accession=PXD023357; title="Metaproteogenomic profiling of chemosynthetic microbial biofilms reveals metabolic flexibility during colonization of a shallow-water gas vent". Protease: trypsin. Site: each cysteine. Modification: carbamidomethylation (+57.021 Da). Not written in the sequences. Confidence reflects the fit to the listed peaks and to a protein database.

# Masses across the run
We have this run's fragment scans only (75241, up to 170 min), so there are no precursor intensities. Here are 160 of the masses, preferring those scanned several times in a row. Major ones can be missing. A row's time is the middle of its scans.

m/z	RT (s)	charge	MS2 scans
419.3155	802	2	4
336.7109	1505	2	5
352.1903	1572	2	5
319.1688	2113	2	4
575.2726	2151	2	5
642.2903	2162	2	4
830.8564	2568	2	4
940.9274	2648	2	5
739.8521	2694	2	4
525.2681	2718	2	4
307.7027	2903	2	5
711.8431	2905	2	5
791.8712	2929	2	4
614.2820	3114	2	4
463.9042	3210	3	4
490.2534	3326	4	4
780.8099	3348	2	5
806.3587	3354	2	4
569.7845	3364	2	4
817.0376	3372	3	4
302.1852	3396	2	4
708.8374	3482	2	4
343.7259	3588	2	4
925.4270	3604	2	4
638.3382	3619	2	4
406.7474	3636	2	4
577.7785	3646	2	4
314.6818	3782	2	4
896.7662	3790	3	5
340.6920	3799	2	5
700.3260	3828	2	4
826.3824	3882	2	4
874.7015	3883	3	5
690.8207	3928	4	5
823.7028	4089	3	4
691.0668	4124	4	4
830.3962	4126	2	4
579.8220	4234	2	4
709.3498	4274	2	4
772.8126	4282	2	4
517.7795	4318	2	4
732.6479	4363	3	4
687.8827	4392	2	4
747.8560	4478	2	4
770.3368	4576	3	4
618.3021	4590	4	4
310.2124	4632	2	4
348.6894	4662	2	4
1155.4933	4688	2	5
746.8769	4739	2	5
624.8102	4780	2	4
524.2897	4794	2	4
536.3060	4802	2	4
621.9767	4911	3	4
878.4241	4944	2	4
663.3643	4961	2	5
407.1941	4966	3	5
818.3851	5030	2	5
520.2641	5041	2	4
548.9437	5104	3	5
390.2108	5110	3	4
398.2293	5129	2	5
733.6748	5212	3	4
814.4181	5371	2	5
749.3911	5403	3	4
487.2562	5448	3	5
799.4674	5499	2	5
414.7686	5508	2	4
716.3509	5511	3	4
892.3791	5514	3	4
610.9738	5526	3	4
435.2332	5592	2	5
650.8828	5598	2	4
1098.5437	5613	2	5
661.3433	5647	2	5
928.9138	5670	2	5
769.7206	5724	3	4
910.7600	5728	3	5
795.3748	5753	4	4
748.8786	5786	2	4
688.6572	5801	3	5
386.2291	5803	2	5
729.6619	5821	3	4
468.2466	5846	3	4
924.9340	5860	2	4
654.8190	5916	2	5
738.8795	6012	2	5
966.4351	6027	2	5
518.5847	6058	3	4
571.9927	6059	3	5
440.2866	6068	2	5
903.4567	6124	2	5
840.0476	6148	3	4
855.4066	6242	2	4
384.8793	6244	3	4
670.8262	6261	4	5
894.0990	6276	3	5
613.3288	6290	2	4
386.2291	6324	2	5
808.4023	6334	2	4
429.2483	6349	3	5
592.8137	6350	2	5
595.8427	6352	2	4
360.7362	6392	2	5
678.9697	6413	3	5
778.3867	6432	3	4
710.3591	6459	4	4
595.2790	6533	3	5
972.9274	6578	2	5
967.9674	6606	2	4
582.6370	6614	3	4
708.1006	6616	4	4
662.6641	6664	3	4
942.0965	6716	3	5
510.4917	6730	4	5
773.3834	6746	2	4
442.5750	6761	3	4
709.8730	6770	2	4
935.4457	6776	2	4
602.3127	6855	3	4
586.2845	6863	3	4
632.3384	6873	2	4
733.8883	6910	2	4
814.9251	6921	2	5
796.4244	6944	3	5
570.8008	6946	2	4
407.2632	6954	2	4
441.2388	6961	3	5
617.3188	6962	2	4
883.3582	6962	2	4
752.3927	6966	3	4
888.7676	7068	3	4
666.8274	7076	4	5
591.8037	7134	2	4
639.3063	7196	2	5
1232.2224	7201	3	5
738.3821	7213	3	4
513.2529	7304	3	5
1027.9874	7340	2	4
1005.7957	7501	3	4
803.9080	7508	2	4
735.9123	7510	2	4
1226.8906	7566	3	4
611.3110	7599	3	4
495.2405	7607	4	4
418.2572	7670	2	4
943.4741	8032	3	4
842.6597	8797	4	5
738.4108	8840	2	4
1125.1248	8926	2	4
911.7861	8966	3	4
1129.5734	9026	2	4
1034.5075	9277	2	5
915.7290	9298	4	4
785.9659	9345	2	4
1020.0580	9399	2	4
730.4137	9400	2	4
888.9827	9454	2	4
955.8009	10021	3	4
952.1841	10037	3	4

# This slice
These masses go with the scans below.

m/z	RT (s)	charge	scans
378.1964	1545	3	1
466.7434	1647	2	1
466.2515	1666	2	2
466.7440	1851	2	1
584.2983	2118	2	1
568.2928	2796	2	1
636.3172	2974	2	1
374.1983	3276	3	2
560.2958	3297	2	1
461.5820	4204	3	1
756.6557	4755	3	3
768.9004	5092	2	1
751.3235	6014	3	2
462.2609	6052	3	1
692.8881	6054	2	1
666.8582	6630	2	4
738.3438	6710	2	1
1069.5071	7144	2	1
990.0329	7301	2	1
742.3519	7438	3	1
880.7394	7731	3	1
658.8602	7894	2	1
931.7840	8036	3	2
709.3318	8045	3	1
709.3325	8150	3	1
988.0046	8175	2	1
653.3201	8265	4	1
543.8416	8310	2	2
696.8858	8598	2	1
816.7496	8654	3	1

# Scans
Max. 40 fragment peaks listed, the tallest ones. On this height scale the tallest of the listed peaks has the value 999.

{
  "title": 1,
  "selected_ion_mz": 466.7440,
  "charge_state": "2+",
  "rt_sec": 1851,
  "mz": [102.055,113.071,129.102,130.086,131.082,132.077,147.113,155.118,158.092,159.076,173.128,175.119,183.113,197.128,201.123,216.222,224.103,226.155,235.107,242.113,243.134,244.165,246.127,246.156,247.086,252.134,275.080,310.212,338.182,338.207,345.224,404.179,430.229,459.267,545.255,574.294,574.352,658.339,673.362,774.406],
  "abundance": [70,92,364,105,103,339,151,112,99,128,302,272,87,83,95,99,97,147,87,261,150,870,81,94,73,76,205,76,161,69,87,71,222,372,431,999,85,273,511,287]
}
Assignments: a2 = 131.08, y1-NH3 = 158.09, b2 = 159.08, y1 = 175.12, b3-H2O = 242.11, y2 = 246.16, y3 = 345.22, y4 = 459.27, y5 = 574.29, y6 = 673.36, y7 = 774.41
Candidate sequences:
* ASTVN(+0.98)NVAR (prob. 95%)

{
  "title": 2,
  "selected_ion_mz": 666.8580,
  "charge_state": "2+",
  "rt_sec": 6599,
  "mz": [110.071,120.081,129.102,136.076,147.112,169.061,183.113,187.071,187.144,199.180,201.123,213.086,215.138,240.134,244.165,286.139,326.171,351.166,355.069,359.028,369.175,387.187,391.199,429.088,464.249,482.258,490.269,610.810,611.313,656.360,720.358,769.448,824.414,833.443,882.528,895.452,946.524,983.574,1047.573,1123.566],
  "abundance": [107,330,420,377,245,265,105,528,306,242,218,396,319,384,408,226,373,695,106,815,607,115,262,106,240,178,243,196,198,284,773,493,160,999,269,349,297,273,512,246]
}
Assignments: y1-H2O = 129.10, y1 = 147.11, b2-H2O = 169.06, VT-H2O internal = 183.11, b2 = 187.07, TI-CO internal = 187.14, VT internal = 201.12, TI internal = 215.14, y2 = 244.17, b3 = 286.14, b4-H2O = 369.18, b4 = 387.19, y3 = 391.20, b5-H2O = 482.26, y4 = 490.27, y6-CH4SO = 656.36, y6 = 720.36, y7-CH4SO = 769.45, y7 = 833.44, y8-CH4SO = 882.53, y8 = 946.52, y9-CH4SO = 983.57, y9 = 1047.57
Candidate sequences:
* EGVTILTEVM(+15.99)PK (prob. 99%)

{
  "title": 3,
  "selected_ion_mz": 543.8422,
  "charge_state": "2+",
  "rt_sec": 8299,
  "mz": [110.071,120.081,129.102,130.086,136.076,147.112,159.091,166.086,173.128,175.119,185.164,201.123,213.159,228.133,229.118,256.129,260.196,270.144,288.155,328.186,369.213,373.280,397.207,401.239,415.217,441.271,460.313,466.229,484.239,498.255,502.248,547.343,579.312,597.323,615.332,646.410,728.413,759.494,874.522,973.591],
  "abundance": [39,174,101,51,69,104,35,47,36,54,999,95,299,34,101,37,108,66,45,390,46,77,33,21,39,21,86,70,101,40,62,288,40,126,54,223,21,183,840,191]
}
Assignments: y1-H2O = 129.10, y1-NH3 = 130.09, y1 = 147.11, SL-CO internal = 173.13, a2 = 185.16, SL internal = 201.12, b2 = 213.16, DL internal = 229.12, y2 = 260.20, SSL-H2O internal = 270.14, SSL internal = 288.16, b3 = 328.19, y3 = 373.28, SSLL internal = 401.24, DLVS internal = 415.22, b4 = 441.27, y4 = 460.31, y5 = 547.34, y6 = 646.41, y7 = 759.49, y8 = 874.52, y9 = 973.59
Candidate sequences:
* IVDLVSSLLK (prob. 99%)

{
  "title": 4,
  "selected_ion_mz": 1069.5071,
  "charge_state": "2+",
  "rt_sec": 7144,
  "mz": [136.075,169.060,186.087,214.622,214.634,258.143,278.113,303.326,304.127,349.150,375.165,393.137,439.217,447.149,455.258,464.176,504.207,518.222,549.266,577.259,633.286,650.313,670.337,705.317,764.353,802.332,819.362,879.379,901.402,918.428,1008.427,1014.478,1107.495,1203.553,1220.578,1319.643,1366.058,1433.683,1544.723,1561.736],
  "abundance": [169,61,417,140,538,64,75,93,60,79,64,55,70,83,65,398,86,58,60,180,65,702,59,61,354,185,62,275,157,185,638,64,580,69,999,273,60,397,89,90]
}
Assignments: Imm-Y = 136.08, b2-NH3 = 169.06, b2 = 186.09, y2-H2O = 258.14, NY internal = 278.11, b3 = 349.15, PNY internal = 375.17, NYD internal = 393.14, y3 = 439.22, b4-NH3 = 447.15, IQNV internal = 455.26, b4 = 464.18, PNYE internal = 504.21, a5 = 549.27, b5 = 577.26, y5-NH3 = 633.29, y5 = 650.31, b6 = 705.32, y6 = 764.35, b7-NH3 = 802.33, b7 = 819.36, y7 = 879.38, b8-NH3 = 901.40, b8 = 918.43, y8 = 1008.43, b9-NH3 = 1014.48, y9 = 1107.50, y10-NH3 = 1203.55, y10 = 1220.58, y11 = 1319.64, y12 = 1433.68, y13-NH3 = 1544.72, y13 = 1561.74
Candidate sequences:
* ANYDIQNVLVEDNPNYEK (prob. 99%)

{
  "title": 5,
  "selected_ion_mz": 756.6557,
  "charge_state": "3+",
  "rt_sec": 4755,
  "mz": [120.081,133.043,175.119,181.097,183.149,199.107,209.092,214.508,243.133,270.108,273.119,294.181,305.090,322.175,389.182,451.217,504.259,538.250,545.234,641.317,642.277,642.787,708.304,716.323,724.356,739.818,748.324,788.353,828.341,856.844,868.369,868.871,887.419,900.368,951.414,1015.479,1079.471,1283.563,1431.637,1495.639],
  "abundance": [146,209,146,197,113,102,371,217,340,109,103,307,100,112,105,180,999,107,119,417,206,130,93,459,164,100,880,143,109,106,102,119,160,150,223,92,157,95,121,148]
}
Assignments: Imm-F = 120.08, Imm-C(cam) = 133.04, y1 = 175.12, a2 = 199.11, b2-H2O = 209.09, IE internal = 243.13, PDG internal = 270.11, SGC internal = 305.09, b3-H2O = 322.18, b4-H2O = 451.22, y4 = 504.26, b5-H2O = 538.25, PDGFQ internal = 545.23, y5 = 641.32, y12-CH4SO++ = 716.32, y6-CH4SO = 724.36, y12-NH3++ = 739.82, y12++ = 748.32, y6 = 788.35, y13++ = 828.34, y14++ = 856.84, y15-CH4SO++ = 868.37, y15-CH4SO++ isotope = 868.87, y7-CH4SO = 887.42, y15++ = 900.37, y7 = 951.41, y8-CH4SO = 1015.48, y8 = 1079.47, y10 = 1283.56, y12-CH4SO = 1431.64, y12 = 1495.64
Candidate sequences:
* EPIESGCPDGFQYM(+15.99)HPTMR (prob. 99%)

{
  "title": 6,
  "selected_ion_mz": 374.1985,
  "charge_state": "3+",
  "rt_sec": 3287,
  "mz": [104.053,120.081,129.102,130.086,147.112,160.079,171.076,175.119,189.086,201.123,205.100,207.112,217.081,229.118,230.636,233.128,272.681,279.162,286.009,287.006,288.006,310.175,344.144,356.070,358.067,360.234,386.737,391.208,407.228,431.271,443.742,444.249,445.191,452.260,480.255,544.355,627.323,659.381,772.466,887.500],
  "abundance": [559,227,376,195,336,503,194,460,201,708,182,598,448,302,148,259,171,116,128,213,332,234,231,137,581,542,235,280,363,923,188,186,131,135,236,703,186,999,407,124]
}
Assignments: Imm-M = 104.05, y1 = 175.12, TD-CO internal = 189.09, DL-CO internal = 201.12, a2 = 205.10, TD internal = 217.08, DL internal = 229.12, y5++ = 272.68, DLD internal = 344.14, y3 = 360.23, y7++ = 386.74, y4 = 431.27, y8++ = 444.25, TDLD internal = 445.19, y5 = 544.36, y6 = 659.38, y7 = 772.47, y8 = 887.50
Candidate sequences:
* MTDLDLAGKR with an M+1 precursor (prob. 70%)
* MTDIDLAGKR with an M+1 precursor (prob. 25%)
The sequence fits with Ile and with Leu.

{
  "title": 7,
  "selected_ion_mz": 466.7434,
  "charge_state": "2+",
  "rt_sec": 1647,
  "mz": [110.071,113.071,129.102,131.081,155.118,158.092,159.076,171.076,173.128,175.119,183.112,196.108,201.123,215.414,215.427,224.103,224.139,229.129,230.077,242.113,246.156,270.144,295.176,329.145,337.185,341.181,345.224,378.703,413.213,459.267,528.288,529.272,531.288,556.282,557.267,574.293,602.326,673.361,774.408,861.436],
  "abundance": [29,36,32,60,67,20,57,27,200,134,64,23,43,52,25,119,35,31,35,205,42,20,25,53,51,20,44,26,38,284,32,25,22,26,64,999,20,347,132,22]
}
The same precursor as scan 1, but 3 min earlier. Recurring here: scan 1's b2, y1, y2, y3, y4, y5, y6 and y7.
Assignments: a2 = 131.08, y1-NH3 = 158.09, b2 = 159.08, TV-CO internal = 173.13, y1 = 175.12, TV-H2O internal = 183.11, TV internal = 201.12, y2-NH3 = 229.13, N(+0.98)N internal = 230.08, b3-H2O = 242.11, y2 = 246.16, VN(+0.98)N internal = 329.15, y6++ = 337.19, b4-H2O = 341.18, y3 = 345.22, y7-H2O++ = 378.70, y4 = 459.27, y5-NH3 = 557.27, y5 = 574.29, y6 = 673.36, y7 = 774.41, y8 = 861.44
Candidate sequences:
* ASTVN(+0.98)NVAR (prob. 95%)

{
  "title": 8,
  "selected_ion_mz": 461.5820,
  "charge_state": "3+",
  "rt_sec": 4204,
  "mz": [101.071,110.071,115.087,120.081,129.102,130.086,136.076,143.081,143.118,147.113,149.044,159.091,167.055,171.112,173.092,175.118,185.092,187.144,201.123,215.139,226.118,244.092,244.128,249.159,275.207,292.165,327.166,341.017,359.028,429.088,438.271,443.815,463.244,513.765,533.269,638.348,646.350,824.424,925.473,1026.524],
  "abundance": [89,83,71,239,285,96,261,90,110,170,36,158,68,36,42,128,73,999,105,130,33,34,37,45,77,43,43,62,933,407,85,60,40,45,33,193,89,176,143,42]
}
Assignments: AA-CO internal = 115.09, y1-H2O = 129.10, y1-NH3 = 130.09, Imm-Y = 136.08, AA internal = 143.08, y1 = 147.11, Imm-W = 159.09, AT internal = 173.09, a2 = 187.14, b2 = 215.14, AAT-H2O internal = 226.12, AAT internal = 244.13, y2 = 275.21, YK internal = 292.17, y3 = 438.27, y7++ = 463.24, y8++ = 513.77, y5 = 638.35, y6 = 824.42, y7 = 925.47, y8 = 1026.52
Candidate sequences:
* TIAATTWAEYKK (prob. 99%)

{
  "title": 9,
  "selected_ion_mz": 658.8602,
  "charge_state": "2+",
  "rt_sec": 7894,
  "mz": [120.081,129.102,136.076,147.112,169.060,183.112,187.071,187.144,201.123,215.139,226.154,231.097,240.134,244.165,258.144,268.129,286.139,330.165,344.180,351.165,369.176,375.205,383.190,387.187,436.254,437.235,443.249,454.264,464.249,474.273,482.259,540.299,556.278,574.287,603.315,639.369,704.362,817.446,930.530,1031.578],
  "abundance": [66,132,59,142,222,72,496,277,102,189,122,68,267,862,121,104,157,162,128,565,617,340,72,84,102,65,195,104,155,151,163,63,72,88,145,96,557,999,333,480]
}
Relative to scan 2, the neutral mass is about 16.00 Da lighter. The peaks in common include scan 2's b2, b3, b4, y1 and y2. Moved by the same mass: scan 2's y3 to 375.21, y4 to 474.27, y6 to 704.36, y7 to 817.45, y8 to 930.53.
Assignments: y1-H2O = 129.10, y1 = 147.11, b2-H2O = 169.06, VT-H2O internal = 183.11, b2 = 187.07, TI-CO internal = 187.14, VT internal = 201.12, TI internal = 215.14, y2-H2O = 226.15, TE internal = 231.10, y2 = 244.17, a3 = 258.14, b3-H2O = 268.13, b3 = 286.14, TEV internal = 330.17, LTE internal = 344.18, b4-H2O = 369.18, y3 = 375.21, b4 = 387.19, LTEV internal = 443.25, y4 = 474.27, b5-H2O = 482.26, y5 = 603.32, y6 = 704.36, y7 = 817.45, y8 = 930.53, y9 = 1031.58
Candidate sequences:
* EGVTILTEVMPK (prob. 99%)

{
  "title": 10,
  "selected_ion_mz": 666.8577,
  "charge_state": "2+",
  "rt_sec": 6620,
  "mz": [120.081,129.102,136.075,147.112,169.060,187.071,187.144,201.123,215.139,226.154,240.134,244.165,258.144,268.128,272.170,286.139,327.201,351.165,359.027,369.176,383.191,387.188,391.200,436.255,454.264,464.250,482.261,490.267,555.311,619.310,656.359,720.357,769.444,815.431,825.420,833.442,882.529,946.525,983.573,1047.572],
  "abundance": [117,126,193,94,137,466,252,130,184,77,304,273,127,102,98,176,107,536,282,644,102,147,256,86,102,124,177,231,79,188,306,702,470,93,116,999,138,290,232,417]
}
The same precursor as scan 2 and at about the same time. The peaks in common include that scan's y1, y2, y3, y4, y6, y7, y8 and y9.
Assignments: y1-H2O = 129.10, y1 = 147.11, b2-H2O = 169.06, b2 = 187.07, TI-CO internal = 187.14, VT internal = 201.12, TI internal = 215.14, y2-H2O = 226.15, y2 = 244.17, a3 = 258.14, b3-H2O = 268.13, b3 = 286.14, y3-CH4SO = 327.20, b4-H2O = 369.18, b4 = 387.19, y3 = 391.20, b5-H2O = 482.26, y4 = 490.27, y5-CH4SO = 555.31, y5 = 619.31, y6-CH4SO = 656.36, y6 = 720.36, y7-CH4SO = 769.44, y7-H2O = 815.43, y7 = 833.44, y8-CH4SO = 882.53, y8 = 946.53, y9-CH4SO = 983.57, y9 = 1047.57
Candidate sequences:
* EGVTILTEVM(+15.99)PK (prob. 99%)

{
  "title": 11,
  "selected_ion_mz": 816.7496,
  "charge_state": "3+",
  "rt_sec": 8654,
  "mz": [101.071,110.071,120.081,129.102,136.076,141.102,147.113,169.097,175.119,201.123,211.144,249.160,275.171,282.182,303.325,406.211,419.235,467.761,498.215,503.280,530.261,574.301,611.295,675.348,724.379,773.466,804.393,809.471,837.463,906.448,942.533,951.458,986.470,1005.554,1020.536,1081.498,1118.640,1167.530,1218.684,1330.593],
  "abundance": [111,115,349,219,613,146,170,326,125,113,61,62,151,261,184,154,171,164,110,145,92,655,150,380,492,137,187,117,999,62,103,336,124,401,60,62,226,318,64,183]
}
Assignments: Imm-Q = 101.07, Imm-H = 110.07, Imm-F = 120.08, y1-H2O = 129.10, Imm-Y = 136.08, PA-CO internal = 141.10, y1 = 147.11, PA internal = 169.10, LP internal = 211.14, y2 = 275.17, LPA internal = 282.18, y3 = 406.21, b7++ = 419.24, b8++ = 467.76, b4 = 498.22, b9++ = 503.28, y5 = 574.30, b5 = 611.30, y6 = 675.35, b6 = 724.38, b7-CH4SO = 773.47, y7 = 804.39, a7 = 809.47, b7 = 837.46, y8 = 951.46, b9 = 1005.55, b10 = 1118.64, y10 = 1167.53, y11 = 1330.59
Candidate sequences:
* HNM(+15.99)VLLLPALYSEFETPAMQK (prob. 99%)

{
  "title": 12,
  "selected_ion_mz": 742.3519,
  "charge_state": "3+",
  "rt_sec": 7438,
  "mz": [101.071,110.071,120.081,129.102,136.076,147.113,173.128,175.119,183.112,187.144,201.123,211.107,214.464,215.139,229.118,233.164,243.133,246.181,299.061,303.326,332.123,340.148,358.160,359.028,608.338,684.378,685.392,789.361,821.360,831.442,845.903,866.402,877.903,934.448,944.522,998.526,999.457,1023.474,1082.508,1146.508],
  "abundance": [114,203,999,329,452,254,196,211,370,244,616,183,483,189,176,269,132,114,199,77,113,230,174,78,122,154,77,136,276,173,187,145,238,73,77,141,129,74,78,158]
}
Assignments: Imm-H = 110.07, Imm-F = 120.08, y1-H2O = 129.10, y1 = 147.11, a2 = 201.12, b2-H2O = 211.11, EI-CO internal = 215.14, b2 = 229.12, EI internal = 243.13, y2 = 246.18, b3-H2O = 340.15, b3 = 358.16, y6 = 608.34, y15-CH4SO++ = 789.36, y15++ = 821.36, y16-CH4SO++ = 845.90, y16++ = 877.90, y17++ = 934.45, y10-CH4SO = 1082.51, y10 = 1146.51
Candidate sequences:
* EVEIIGDSHVDM(+15.99)EFGTGFVK (prob. 90%)

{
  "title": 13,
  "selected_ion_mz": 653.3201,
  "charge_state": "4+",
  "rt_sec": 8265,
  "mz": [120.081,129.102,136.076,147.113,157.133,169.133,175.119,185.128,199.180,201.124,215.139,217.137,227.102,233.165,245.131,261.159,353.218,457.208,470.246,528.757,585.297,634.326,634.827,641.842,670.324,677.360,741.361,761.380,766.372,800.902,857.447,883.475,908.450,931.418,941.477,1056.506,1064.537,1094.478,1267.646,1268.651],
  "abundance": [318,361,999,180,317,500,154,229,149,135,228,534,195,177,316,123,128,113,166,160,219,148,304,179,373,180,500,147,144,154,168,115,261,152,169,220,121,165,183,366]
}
Assignments: Imm-Y = 136.08, y1 = 175.12, b7-H2O++ = 457.21, y4 = 470.25, y10++ = 528.76, y11++ = 585.30, y12++ = 641.84, y6 = 670.32, y13++ = 677.36, y7 = 741.36, b6-H2O = 766.37, b7 = 931.42, y9 = 941.48, y10 = 1056.51, b8 = 1094.48
Candidate sequences:
* KYIDYTM(+15.99)YYALLDSLAAEHSAR (prob. 99%)

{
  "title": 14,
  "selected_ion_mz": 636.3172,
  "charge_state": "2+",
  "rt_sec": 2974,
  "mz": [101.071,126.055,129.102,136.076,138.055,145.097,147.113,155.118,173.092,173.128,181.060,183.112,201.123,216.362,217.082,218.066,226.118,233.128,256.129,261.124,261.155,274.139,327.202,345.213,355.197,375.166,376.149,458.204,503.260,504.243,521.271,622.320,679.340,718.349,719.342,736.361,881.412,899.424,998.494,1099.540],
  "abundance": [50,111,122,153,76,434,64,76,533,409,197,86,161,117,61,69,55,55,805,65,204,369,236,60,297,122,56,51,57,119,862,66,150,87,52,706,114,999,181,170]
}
Assignments: y1-H2O = 129.10, Imm-Y = 136.08, a2 = 145.10, y1 = 147.11, b2 = 173.09, TV-CO internal = 173.13, TV-H2O internal = 183.11, TV internal = 201.12, PY-CO internal = 233.13, b3-H2O = 256.13, PY internal = 261.12, y2 = 261.16, b3 = 274.14, b4-H2O = 355.20, PYN internal = 375.17, y4-H2O = 503.26, y4-NH3 = 504.24, y4 = 521.27, y5 = 622.32, y6 = 679.34, y7-H2O = 718.35, y7 = 736.36, y8-H2O = 881.41, y8 = 899.42, y9 = 998.49, y10 = 1099.54
Candidate sequences:
* TATVYGGTPYNK (prob. 99%)

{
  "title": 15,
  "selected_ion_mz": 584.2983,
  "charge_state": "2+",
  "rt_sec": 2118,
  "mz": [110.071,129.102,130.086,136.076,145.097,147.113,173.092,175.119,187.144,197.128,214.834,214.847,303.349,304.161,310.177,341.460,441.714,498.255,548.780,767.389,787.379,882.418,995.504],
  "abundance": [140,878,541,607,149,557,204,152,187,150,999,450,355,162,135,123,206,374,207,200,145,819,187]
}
Assignments: y1-H2O = 129.10, y1-NH3 = 130.09, Imm-Y = 136.08, a2 = 145.10, y1 = 147.11, b2 = 173.09, y2 = 310.18, y7++ = 441.71, y8++ = 498.26, y9++ = 548.78, y6 = 767.39, b7 = 787.38, y7 = 882.42, y8 = 995.50
Candidate sequences:
* ATLDKEEAYK (prob. 99%)

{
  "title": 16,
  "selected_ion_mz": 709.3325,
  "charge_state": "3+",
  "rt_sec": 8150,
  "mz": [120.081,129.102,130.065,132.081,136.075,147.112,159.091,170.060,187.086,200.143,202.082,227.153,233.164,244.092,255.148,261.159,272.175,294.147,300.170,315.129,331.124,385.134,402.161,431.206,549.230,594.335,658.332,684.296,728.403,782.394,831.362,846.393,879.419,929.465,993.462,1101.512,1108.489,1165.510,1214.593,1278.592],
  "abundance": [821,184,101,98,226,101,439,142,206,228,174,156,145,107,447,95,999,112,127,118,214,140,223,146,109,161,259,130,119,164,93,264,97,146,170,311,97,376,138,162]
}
Assignments: Imm-F = 120.08, y1-H2O = 129.10, y1 = 147.11, Imm-W = 159.09, SN internal = 202.08, FL-CO internal = 233.16, NE internal = 244.09, FL internal = 261.16, a2 = 272.18, y2 = 294.15, b2 = 300.17, NEA internal = 315.13, SNE internal = 331.12, SNEA internal = 402.16, y3 = 431.21, y6-CH4SO = 594.34, y6 = 658.33, b6-NH3 = 684.30, y8-CH4SO = 782.39, b7-NH3 = 831.36, y8 = 846.39, y9-CH4SO = 929.47, y9 = 993.46, y11-CH4SO = 1101.51, y10 = 1108.49, y11 = 1165.51, y12-CH4SO = 1214.59, y12 = 1278.59
Candidate sequences:
* WISNEAFLGDFGMGGLHM(+15.99)K (prob. 99%)

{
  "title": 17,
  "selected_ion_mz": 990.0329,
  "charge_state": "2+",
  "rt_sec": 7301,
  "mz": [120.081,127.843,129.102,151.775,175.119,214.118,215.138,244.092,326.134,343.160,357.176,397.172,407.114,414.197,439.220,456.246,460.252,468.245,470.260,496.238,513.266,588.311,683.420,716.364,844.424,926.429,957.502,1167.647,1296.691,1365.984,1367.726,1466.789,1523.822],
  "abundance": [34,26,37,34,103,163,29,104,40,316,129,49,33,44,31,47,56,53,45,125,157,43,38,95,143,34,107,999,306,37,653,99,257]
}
Assignments: y1 = 175.12, b2 = 214.12, NE internal = 244.09, b3-NH3 = 326.13, b3 = 343.16, NEL internal = 357.18, NELG internal = 414.20, b4-NH3 = 439.22, b4 = 456.25, y4 = 460.25, b5-NH3 = 496.24, b5 = 513.27, y5 = 588.31, y6 = 716.36, y7 = 844.42, y8 = 957.50, y10 = 1167.65, y11 = 1296.69, y12 = 1367.73, y13 = 1466.79, y14 = 1523.82
Candidate sequences:
* VNELGVAEPIIQQQGLDR (prob. 99%)

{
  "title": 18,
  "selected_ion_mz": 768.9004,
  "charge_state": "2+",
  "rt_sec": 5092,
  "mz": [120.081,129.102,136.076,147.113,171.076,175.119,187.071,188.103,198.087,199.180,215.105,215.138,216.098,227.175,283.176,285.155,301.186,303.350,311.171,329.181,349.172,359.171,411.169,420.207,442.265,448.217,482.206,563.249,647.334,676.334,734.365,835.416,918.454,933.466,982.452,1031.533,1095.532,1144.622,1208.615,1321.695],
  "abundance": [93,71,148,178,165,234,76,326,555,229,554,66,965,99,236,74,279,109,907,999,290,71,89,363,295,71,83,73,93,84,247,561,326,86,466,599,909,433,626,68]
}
Assignments: y1-H2O = 129.10, y1 = 147.11, a2 = 188.10, b2-H2O = 198.09, II-CO internal = 199.18, TI internal = 215.14, b2 = 216.10, II internal = 227.18, a3 = 301.19, b3-H2O = 311.17, b3 = 329.18, y3 = 349.17, y7-NH3++ = 359.17, y4 = 420.21, b4 = 442.27, y6 = 647.33, y7 = 734.37, y8 = 835.42, y9-CH4SO = 918.45, y9 = 982.45, y10-CH4SO = 1031.53, y10 = 1095.53, y11-CH4SO = 1144.62, y11 = 1208.62, y12 = 1321.70
Candidate sequences:
* NTIIIM(+15.99)TSNIASDK (prob. 99%)

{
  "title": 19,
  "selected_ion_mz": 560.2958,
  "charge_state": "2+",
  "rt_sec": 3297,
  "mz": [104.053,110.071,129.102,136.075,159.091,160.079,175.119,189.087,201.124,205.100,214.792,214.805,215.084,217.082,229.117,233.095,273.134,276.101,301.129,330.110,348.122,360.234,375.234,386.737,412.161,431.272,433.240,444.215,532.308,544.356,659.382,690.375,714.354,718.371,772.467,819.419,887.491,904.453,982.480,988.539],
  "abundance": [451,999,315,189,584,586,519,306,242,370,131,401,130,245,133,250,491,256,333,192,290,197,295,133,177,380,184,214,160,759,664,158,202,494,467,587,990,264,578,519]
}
Assignments: Imm-M = 104.05, y1 = 175.12, TD-CO internal = 189.09, DL-CO internal = 201.12, a2 = 205.10, b2-H2O = 215.08, TD internal = 217.08, DL internal = 229.12, b2 = 233.10, b3-H2O = 330.11, b3 = 348.12, y3 = 360.23, y7++ = 386.74, y4 = 431.27, y5 = 544.36, y6 = 659.38, y7 = 772.47, y8 = 887.49, y9 = 988.54
Candidate sequences:
* MTDLDLAGKR (prob. 90%)
* MTDIDLAGKR (prob. 10%)
The sequence fits with Ile and with Leu.
Apparently also in the isolation window: HYELSDSIR/2 at m/z 560.28, with b2 = 301.13, y3 = 375.23, y6 = 690.38, y7 = 819.42, y8 = 982.48

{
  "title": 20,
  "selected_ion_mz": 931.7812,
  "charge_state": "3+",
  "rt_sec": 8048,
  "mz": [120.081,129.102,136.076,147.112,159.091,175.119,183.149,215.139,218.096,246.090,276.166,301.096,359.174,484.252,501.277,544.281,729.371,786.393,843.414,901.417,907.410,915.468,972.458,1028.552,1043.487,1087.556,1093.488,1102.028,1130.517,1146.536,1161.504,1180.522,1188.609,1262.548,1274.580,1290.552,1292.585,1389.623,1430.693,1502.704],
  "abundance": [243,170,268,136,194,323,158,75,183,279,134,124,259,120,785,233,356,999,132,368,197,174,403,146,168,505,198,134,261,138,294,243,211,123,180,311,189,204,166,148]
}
Assignments: y1 = 175.12, a2 = 218.10, b2 = 246.09, y2 = 276.17, b3 = 359.17, y4-NH3 = 484.25, y4 = 501.28, y6 = 729.37, y7 = 786.39
Candidate sequences:
* NMITGAAQM(+15.99)DGAILVCSAANGPMPQTR with an M+2 precursor (prob. 75%)

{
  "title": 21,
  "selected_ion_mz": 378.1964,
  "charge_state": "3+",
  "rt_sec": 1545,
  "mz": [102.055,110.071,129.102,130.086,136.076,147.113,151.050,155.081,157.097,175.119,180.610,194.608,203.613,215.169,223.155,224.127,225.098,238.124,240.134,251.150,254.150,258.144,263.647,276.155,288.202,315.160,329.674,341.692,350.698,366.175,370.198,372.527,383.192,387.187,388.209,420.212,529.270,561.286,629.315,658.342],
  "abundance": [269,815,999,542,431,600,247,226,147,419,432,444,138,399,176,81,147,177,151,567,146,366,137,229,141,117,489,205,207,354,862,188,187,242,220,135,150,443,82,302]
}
Assignments: nothing assigned
Candidate sequences: unidentified

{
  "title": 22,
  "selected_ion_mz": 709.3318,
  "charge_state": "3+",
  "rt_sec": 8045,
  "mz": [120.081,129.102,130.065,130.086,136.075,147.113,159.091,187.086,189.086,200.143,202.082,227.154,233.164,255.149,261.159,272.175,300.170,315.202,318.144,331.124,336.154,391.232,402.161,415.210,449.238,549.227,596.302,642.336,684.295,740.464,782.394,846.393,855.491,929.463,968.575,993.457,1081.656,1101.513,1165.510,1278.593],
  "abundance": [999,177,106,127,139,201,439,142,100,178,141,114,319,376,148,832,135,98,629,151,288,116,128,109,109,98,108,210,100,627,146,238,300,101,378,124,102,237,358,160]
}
The same precursor as scan 16, but 2 min earlier. A modification may sit on another residue here, which would move the fragments between the two sites. The peaks in common include that scan's b2, y1, y8, y9, y11 and y12.
Assignments: Imm-F = 120.08, y1-H2O = 129.10, y1-NH3 = 130.09, y1 = 147.11, Imm-W = 159.09, SN internal = 202.08, FL-CO internal = 233.16, FL internal = 261.16, a2 = 272.18, b2 = 300.17, SNE internal = 331.12, SNEA internal = 402.16, y3 = 415.21, y6 = 642.34, b6-NH3 = 684.30, y8-CH4SO = 782.39, y8 = 846.39, y9-CH4SO = 929.46, y9 = 993.46, y11-CH4SO = 1101.51, y11 = 1165.51, y12 = 1278.59
Candidate sequences:
* WISNEAFLGDFGM(+15.99)GGLHMK (prob. 90%)

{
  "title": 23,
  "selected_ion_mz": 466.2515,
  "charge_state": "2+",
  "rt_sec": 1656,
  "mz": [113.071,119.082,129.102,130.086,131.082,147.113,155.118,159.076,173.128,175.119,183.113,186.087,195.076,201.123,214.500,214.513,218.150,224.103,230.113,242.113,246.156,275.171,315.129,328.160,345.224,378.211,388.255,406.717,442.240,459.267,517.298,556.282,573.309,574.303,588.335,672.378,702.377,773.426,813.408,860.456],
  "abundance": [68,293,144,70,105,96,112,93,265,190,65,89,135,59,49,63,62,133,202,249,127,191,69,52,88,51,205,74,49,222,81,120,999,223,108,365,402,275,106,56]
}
Against scan 7, this peptide measures about 0.98 Da lighter. The peaks in common include scan 7's b2, y1, y2, y3 and y4. Moved by the same mass: that scan's y5 to 573.31, y6 to 672.38, y7 to 773.43, y8 to 860.46.
Assignments: a2 = 131.08, b2 = 159.08, TV-CO internal = 173.13, y1 = 175.12, TV-H2O internal = 183.11, TV internal = 201.12, b3-H2O = 242.11, y2 = 246.16, VNN internal = 328.16, y3 = 345.22, y7-H2O++ = 378.21, y4-NH3 = 442.24, y4 = 459.27, y5-NH3 = 556.28, y5 = 573.31, y6 = 672.38, y7 = 773.43, y8 = 860.46
Candidate sequences:
* ASTVNNVAR (prob. 99%)

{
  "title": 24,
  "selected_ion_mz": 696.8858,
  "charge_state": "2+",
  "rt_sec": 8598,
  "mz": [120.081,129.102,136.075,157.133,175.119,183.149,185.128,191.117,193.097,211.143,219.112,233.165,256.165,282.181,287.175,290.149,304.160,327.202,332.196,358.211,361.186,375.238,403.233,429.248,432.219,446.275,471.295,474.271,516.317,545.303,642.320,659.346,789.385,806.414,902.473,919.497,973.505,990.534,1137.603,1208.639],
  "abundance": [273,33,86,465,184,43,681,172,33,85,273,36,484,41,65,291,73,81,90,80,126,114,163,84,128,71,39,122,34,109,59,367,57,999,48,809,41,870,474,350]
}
Assignments: nothing assigned
Candidate sequences: not identified

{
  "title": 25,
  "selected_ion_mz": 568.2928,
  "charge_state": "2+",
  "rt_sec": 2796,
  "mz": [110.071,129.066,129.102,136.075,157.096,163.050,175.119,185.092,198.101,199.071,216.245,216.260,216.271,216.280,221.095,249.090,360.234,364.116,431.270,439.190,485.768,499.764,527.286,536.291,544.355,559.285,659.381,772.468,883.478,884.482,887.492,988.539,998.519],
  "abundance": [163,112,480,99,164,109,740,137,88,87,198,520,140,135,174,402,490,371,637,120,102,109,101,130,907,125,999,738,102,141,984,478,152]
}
Relative to scan 19, this peptide measures about 15.99 Da heavier. The peaks in common include that scan's y1, y3, y4, y5, y6, y7, y8 and y9. Shifted by that mass: that scan's b2 to 249.09, b3 to 364.12.
Assignments: AG internal = 129.07, y1 = 175.12, b2-CH4SO = 185.09, a2 = 221.10, b2 = 249.09, y3 = 360.23, b3 = 364.12, y4 = 431.27, y9-H2O++ = 485.77, p-CH4SO++ = 536.29, y5 = 544.36, p-H2O++ = 559.29, y6 = 659.38, y7 = 772.47, y8 = 887.49, y9 = 988.54
Candidate sequences:
* M(+15.99)TDLDLAGKR (prob. 90%)
* M(+15.99)TDIDLAGKR (prob. 10%)
The sequence fits with Ile and with Leu.

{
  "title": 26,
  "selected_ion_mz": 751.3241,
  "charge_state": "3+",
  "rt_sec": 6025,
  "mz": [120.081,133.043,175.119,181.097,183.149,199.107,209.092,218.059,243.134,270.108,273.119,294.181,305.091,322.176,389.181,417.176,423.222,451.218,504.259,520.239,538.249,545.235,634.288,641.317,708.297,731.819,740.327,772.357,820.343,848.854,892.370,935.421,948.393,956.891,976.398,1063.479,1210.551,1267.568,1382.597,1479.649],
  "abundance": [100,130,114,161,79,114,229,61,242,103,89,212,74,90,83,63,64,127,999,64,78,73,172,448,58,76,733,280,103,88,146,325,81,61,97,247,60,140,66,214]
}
Relative to scan 5, the neutral mass is about 15.99 Da lighter. The peaks in common include scan 5's y1, y4 and y5. Moved by the same mass: that scan's y6 to 772.36, y7 to 935.42, y8 to 1063.48, y10 to 1267.57, y12 to 1479.65.
Assignments: Imm-F = 120.08, Imm-C(cam) = 133.04, y1 = 175.12, a2 = 199.11, b2-H2O = 209.09, GC internal = 218.06, IE internal = 243.13, PDG internal = 270.11, SGC internal = 305.09, b3-H2O = 322.18, PDGF internal = 417.18, b4-H2O = 451.22, y4 = 504.26, b5-H2O = 538.25, PDGFQ internal = 545.24, y10++ = 634.29, y5 = 641.32, PDGFQY internal = 708.30, y12-NH3++ = 731.82, y12++ = 740.33, y6 = 772.36, y13++ = 820.34, y14++ = 848.85, y15++ = 892.37, y7 = 935.42, y16++ = 956.89, y8 = 1063.48, y9 = 1210.55, y10 = 1267.57, y11 = 1382.60, y12 = 1479.65
Candidate sequences:
* EPIESGCPDGFQYMHPTMR (prob. 99%)

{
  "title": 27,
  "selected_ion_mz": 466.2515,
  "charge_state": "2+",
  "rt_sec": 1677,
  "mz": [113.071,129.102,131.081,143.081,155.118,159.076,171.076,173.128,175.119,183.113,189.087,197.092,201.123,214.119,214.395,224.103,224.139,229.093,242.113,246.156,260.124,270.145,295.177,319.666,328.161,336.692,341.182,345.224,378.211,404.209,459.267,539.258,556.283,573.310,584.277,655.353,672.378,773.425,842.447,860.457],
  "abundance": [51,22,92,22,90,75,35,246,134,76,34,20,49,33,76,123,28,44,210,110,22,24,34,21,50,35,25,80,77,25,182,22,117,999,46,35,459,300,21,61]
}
Same precursor as scan 23 and at about the same time. Recurring here: scan 23's y1, y2, y3, y4, y5, y6, y7 and y8.
Assignments: a2 = 131.08, b2 = 159.08, ST-H2O internal = 171.08, TV-CO internal = 173.13, y1 = 175.12, TV-H2O internal = 183.11, ST internal = 189.09, TV internal = 201.12, VN internal = 214.12, NN internal = 229.09, b3-H2O = 242.11, y2 = 246.16, b3 = 260.12, VNN internal = 328.16, y6++ = 336.69, b4-H2O = 341.18, y3 = 345.22, y7-H2O++ = 378.21, y4 = 459.27, y5-NH3 = 556.28, y5 = 573.31, y6-NH3 = 655.35, y6 = 672.38, y7 = 773.43, y8-H2O = 842.45, y8 = 860.46
Candidate sequences:
* ASTVNNVAR (prob. 99%)

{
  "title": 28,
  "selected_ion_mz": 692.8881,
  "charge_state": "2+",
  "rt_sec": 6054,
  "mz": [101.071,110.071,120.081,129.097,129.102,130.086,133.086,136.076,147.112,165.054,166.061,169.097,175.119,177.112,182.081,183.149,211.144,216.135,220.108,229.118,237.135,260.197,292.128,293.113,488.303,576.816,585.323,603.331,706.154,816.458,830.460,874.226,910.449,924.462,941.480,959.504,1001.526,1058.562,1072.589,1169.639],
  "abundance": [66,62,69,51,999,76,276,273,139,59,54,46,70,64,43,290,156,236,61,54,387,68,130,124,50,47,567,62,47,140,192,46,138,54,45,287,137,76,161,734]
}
Assignments: y1-H2O = 129.10, y1-NH3 = 130.09, y1 = 147.11, PL-CO internal = 183.15, PL internal = 211.14, b2 = 216.14, LD internal = 229.12, y2 = 260.20, y4 = 488.30, y10-NH3++ = 576.82, y10++ = 585.32, y5 = 603.33, y7 = 830.46, y8 = 959.50, y9 = 1072.59, y10 = 1169.64
Candidate sequences:
* SKPLENLDEVLK (prob. 99%)

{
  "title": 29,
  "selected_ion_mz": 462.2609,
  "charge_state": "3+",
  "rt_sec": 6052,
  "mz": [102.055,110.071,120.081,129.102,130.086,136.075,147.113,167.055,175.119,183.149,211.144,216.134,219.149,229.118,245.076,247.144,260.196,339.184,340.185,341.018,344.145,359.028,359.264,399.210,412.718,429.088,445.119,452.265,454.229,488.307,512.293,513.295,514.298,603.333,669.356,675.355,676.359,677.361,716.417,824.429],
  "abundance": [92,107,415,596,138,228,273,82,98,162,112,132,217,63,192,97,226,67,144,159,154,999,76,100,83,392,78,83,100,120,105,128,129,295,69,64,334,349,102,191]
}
Same neutral mass as scan 28, in a different charge state and at about the same time. Recurring here: scan 28's b2, y1, y2, y4 and y5.
Assignments: Imm-E = 102.06, y1-H2O = 129.10, y1-NH3 = 130.09, y1 = 147.11, b2 = 216.13, y2 = 260.20, y3 = 359.26, y4 = 488.31, y5 = 603.33, b6 = 669.36, y6 = 716.42
Candidate sequences:
* SKPLENLDEVLK (prob. 99%)

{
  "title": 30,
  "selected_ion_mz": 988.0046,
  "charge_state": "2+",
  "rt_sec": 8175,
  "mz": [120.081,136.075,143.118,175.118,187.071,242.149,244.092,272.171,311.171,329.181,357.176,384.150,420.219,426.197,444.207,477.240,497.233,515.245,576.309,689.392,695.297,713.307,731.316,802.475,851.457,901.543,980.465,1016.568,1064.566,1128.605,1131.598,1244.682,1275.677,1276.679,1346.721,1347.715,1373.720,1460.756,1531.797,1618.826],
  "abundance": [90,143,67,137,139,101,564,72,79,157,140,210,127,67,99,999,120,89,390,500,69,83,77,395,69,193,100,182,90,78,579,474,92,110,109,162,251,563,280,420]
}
Assignments: y1 = 175.12, b2 = 187.07, AGL internal = 242.15, b3 = 244.09, a4 = 329.18, b4 = 357.18, y4 = 420.22, b5-H2O = 426.20, b5 = 444.21, y5 = 477.24, b6-H2O = 497.23, b6 = 515.25, y6 = 576.31, y7 = 689.39, b8-H2O = 713.31, b8 = 731.32, y8 = 802.48, y9 = 901.54, y10 = 1016.57, y11 = 1131.60, y12 = 1244.68, y13 = 1373.72, y14 = 1460.76, y15 = 1531.80, y16 = 1618.83
Candidate sequences:
* DAGLSASEIDDVILVGGSTR (prob. 99%)

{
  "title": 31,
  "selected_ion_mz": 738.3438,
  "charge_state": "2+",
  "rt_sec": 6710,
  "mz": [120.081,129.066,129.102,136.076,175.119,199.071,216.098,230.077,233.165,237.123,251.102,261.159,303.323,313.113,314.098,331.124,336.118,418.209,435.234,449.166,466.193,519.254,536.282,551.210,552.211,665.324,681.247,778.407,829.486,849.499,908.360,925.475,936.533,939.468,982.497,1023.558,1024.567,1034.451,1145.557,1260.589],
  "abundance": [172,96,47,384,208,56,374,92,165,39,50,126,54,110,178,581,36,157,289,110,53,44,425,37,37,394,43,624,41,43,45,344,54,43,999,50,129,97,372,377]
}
Assignments: Imm-F = 120.08, Imm-Y = 136.08, y1 = 175.12, b2-NH3 = 199.07, b2 = 216.10, ND internal = 230.08, FL-CO internal = 233.17, FL internal = 261.16, b3-H2O = 313.11, b3-NH3 = 314.10, b3 = 331.12, DYG internal = 336.12, y3-NH3 = 418.21, y3 = 435.23, y4-NH3 = 519.25, y4 = 536.28, b5 = 551.21, y5 = 665.32, b6-NH3 = 681.25, y6 = 778.41, y7 = 925.48, y8 = 982.50, y9 = 1145.56, y10 = 1260.59
Candidate sequences:
* TNDYGFLETPYR (prob. 99%)

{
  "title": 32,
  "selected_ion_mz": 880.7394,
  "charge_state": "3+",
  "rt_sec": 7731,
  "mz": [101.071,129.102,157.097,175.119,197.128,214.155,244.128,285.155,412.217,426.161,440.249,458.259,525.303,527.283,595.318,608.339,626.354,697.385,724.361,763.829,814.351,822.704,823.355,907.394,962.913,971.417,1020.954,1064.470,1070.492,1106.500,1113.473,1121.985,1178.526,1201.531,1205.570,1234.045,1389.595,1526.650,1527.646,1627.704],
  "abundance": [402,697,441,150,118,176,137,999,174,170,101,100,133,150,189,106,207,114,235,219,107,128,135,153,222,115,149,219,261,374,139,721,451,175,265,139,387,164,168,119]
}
Assignments: Imm-Q = 101.07, a2 = 129.10, b2 = 157.10, y1 = 175.12, b3 = 285.16, y7++ = 412.22, y5 = 595.32, y6 = 724.36, y13++ = 763.83, y14++ = 814.35, y15++ = 907.39, y16-NH3++ = 962.91, y16++ = 971.42, y17++ = 1020.95, y18++ = 1064.47, y9 = 1070.49, y19-NH3++ = 1113.47, y19++ = 1121.99, y20++ = 1178.53, y10 = 1201.53, y21-NH3++ = 1234.05, y12 = 1389.60, y13 = 1526.65, y13 isotope = 1527.65, y14 = 1627.70
Candidate sequences:
* GVQLN(+0.98)SVQWTHGMMSCVEYTGVR (prob. 99%)

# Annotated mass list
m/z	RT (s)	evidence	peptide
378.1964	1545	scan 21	unlabelled
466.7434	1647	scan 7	ASTVN(+0.98)NVAR
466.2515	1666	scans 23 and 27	ASTVNNVAR
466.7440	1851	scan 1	ASTVN(+0.98)NVAR
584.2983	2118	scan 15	ATLDKEEAYK
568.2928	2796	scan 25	M(+15.99)TDLDLAGKR
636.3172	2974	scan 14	TATVYGGTPYNK
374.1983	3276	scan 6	MTDLDLAGKR with an M+1 precursor (I or L uncertain)
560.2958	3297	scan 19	MTDLDLAGKR
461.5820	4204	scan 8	TIAATTWAEYKK
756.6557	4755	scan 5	EPIESGCPDGFQYM(+15.99)HPTMR
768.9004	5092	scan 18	NTIIIM(+15.99)TSNIASDK
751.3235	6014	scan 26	EPIESGCPDGFQYMHPTMR
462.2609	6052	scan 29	SKPLENLDEVLK
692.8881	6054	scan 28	SKPLENLDEVLK
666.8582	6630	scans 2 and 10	EGVTILTEVM(+15.99)PK
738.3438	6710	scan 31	TNDYGFLETPYR
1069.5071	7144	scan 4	ANYDIQNVLVEDNPNYEK
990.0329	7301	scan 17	VNELGVAEPIIQQQGLDR
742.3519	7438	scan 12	EVEIIGDSHVDM(+15.99)EFGTGFVK
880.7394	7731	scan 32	GVQLN(+0.98)SVQWTHGMMSCVEYTGVR
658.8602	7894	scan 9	EGVTILTEVMPK
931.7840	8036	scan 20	NMITGAAQM(+15.99)DGAILVCSAANGPMPQTR with an M+2 precursor (uncertain)
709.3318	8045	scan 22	WISNEAFLGDFGM(+15.99)GGLHMK
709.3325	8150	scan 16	WISNEAFLGDFGMGGLHM(+15.99)K
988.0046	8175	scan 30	DAGLSASEIDDVILVGGSTR
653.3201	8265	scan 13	KYIDYTM(+15.99)YYALLDSLAAEHSAR
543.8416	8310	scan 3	IVDLVSSLLK
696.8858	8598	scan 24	unlabelled
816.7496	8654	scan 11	HNM(+15.99)VLLLPALYSEFETPAMQK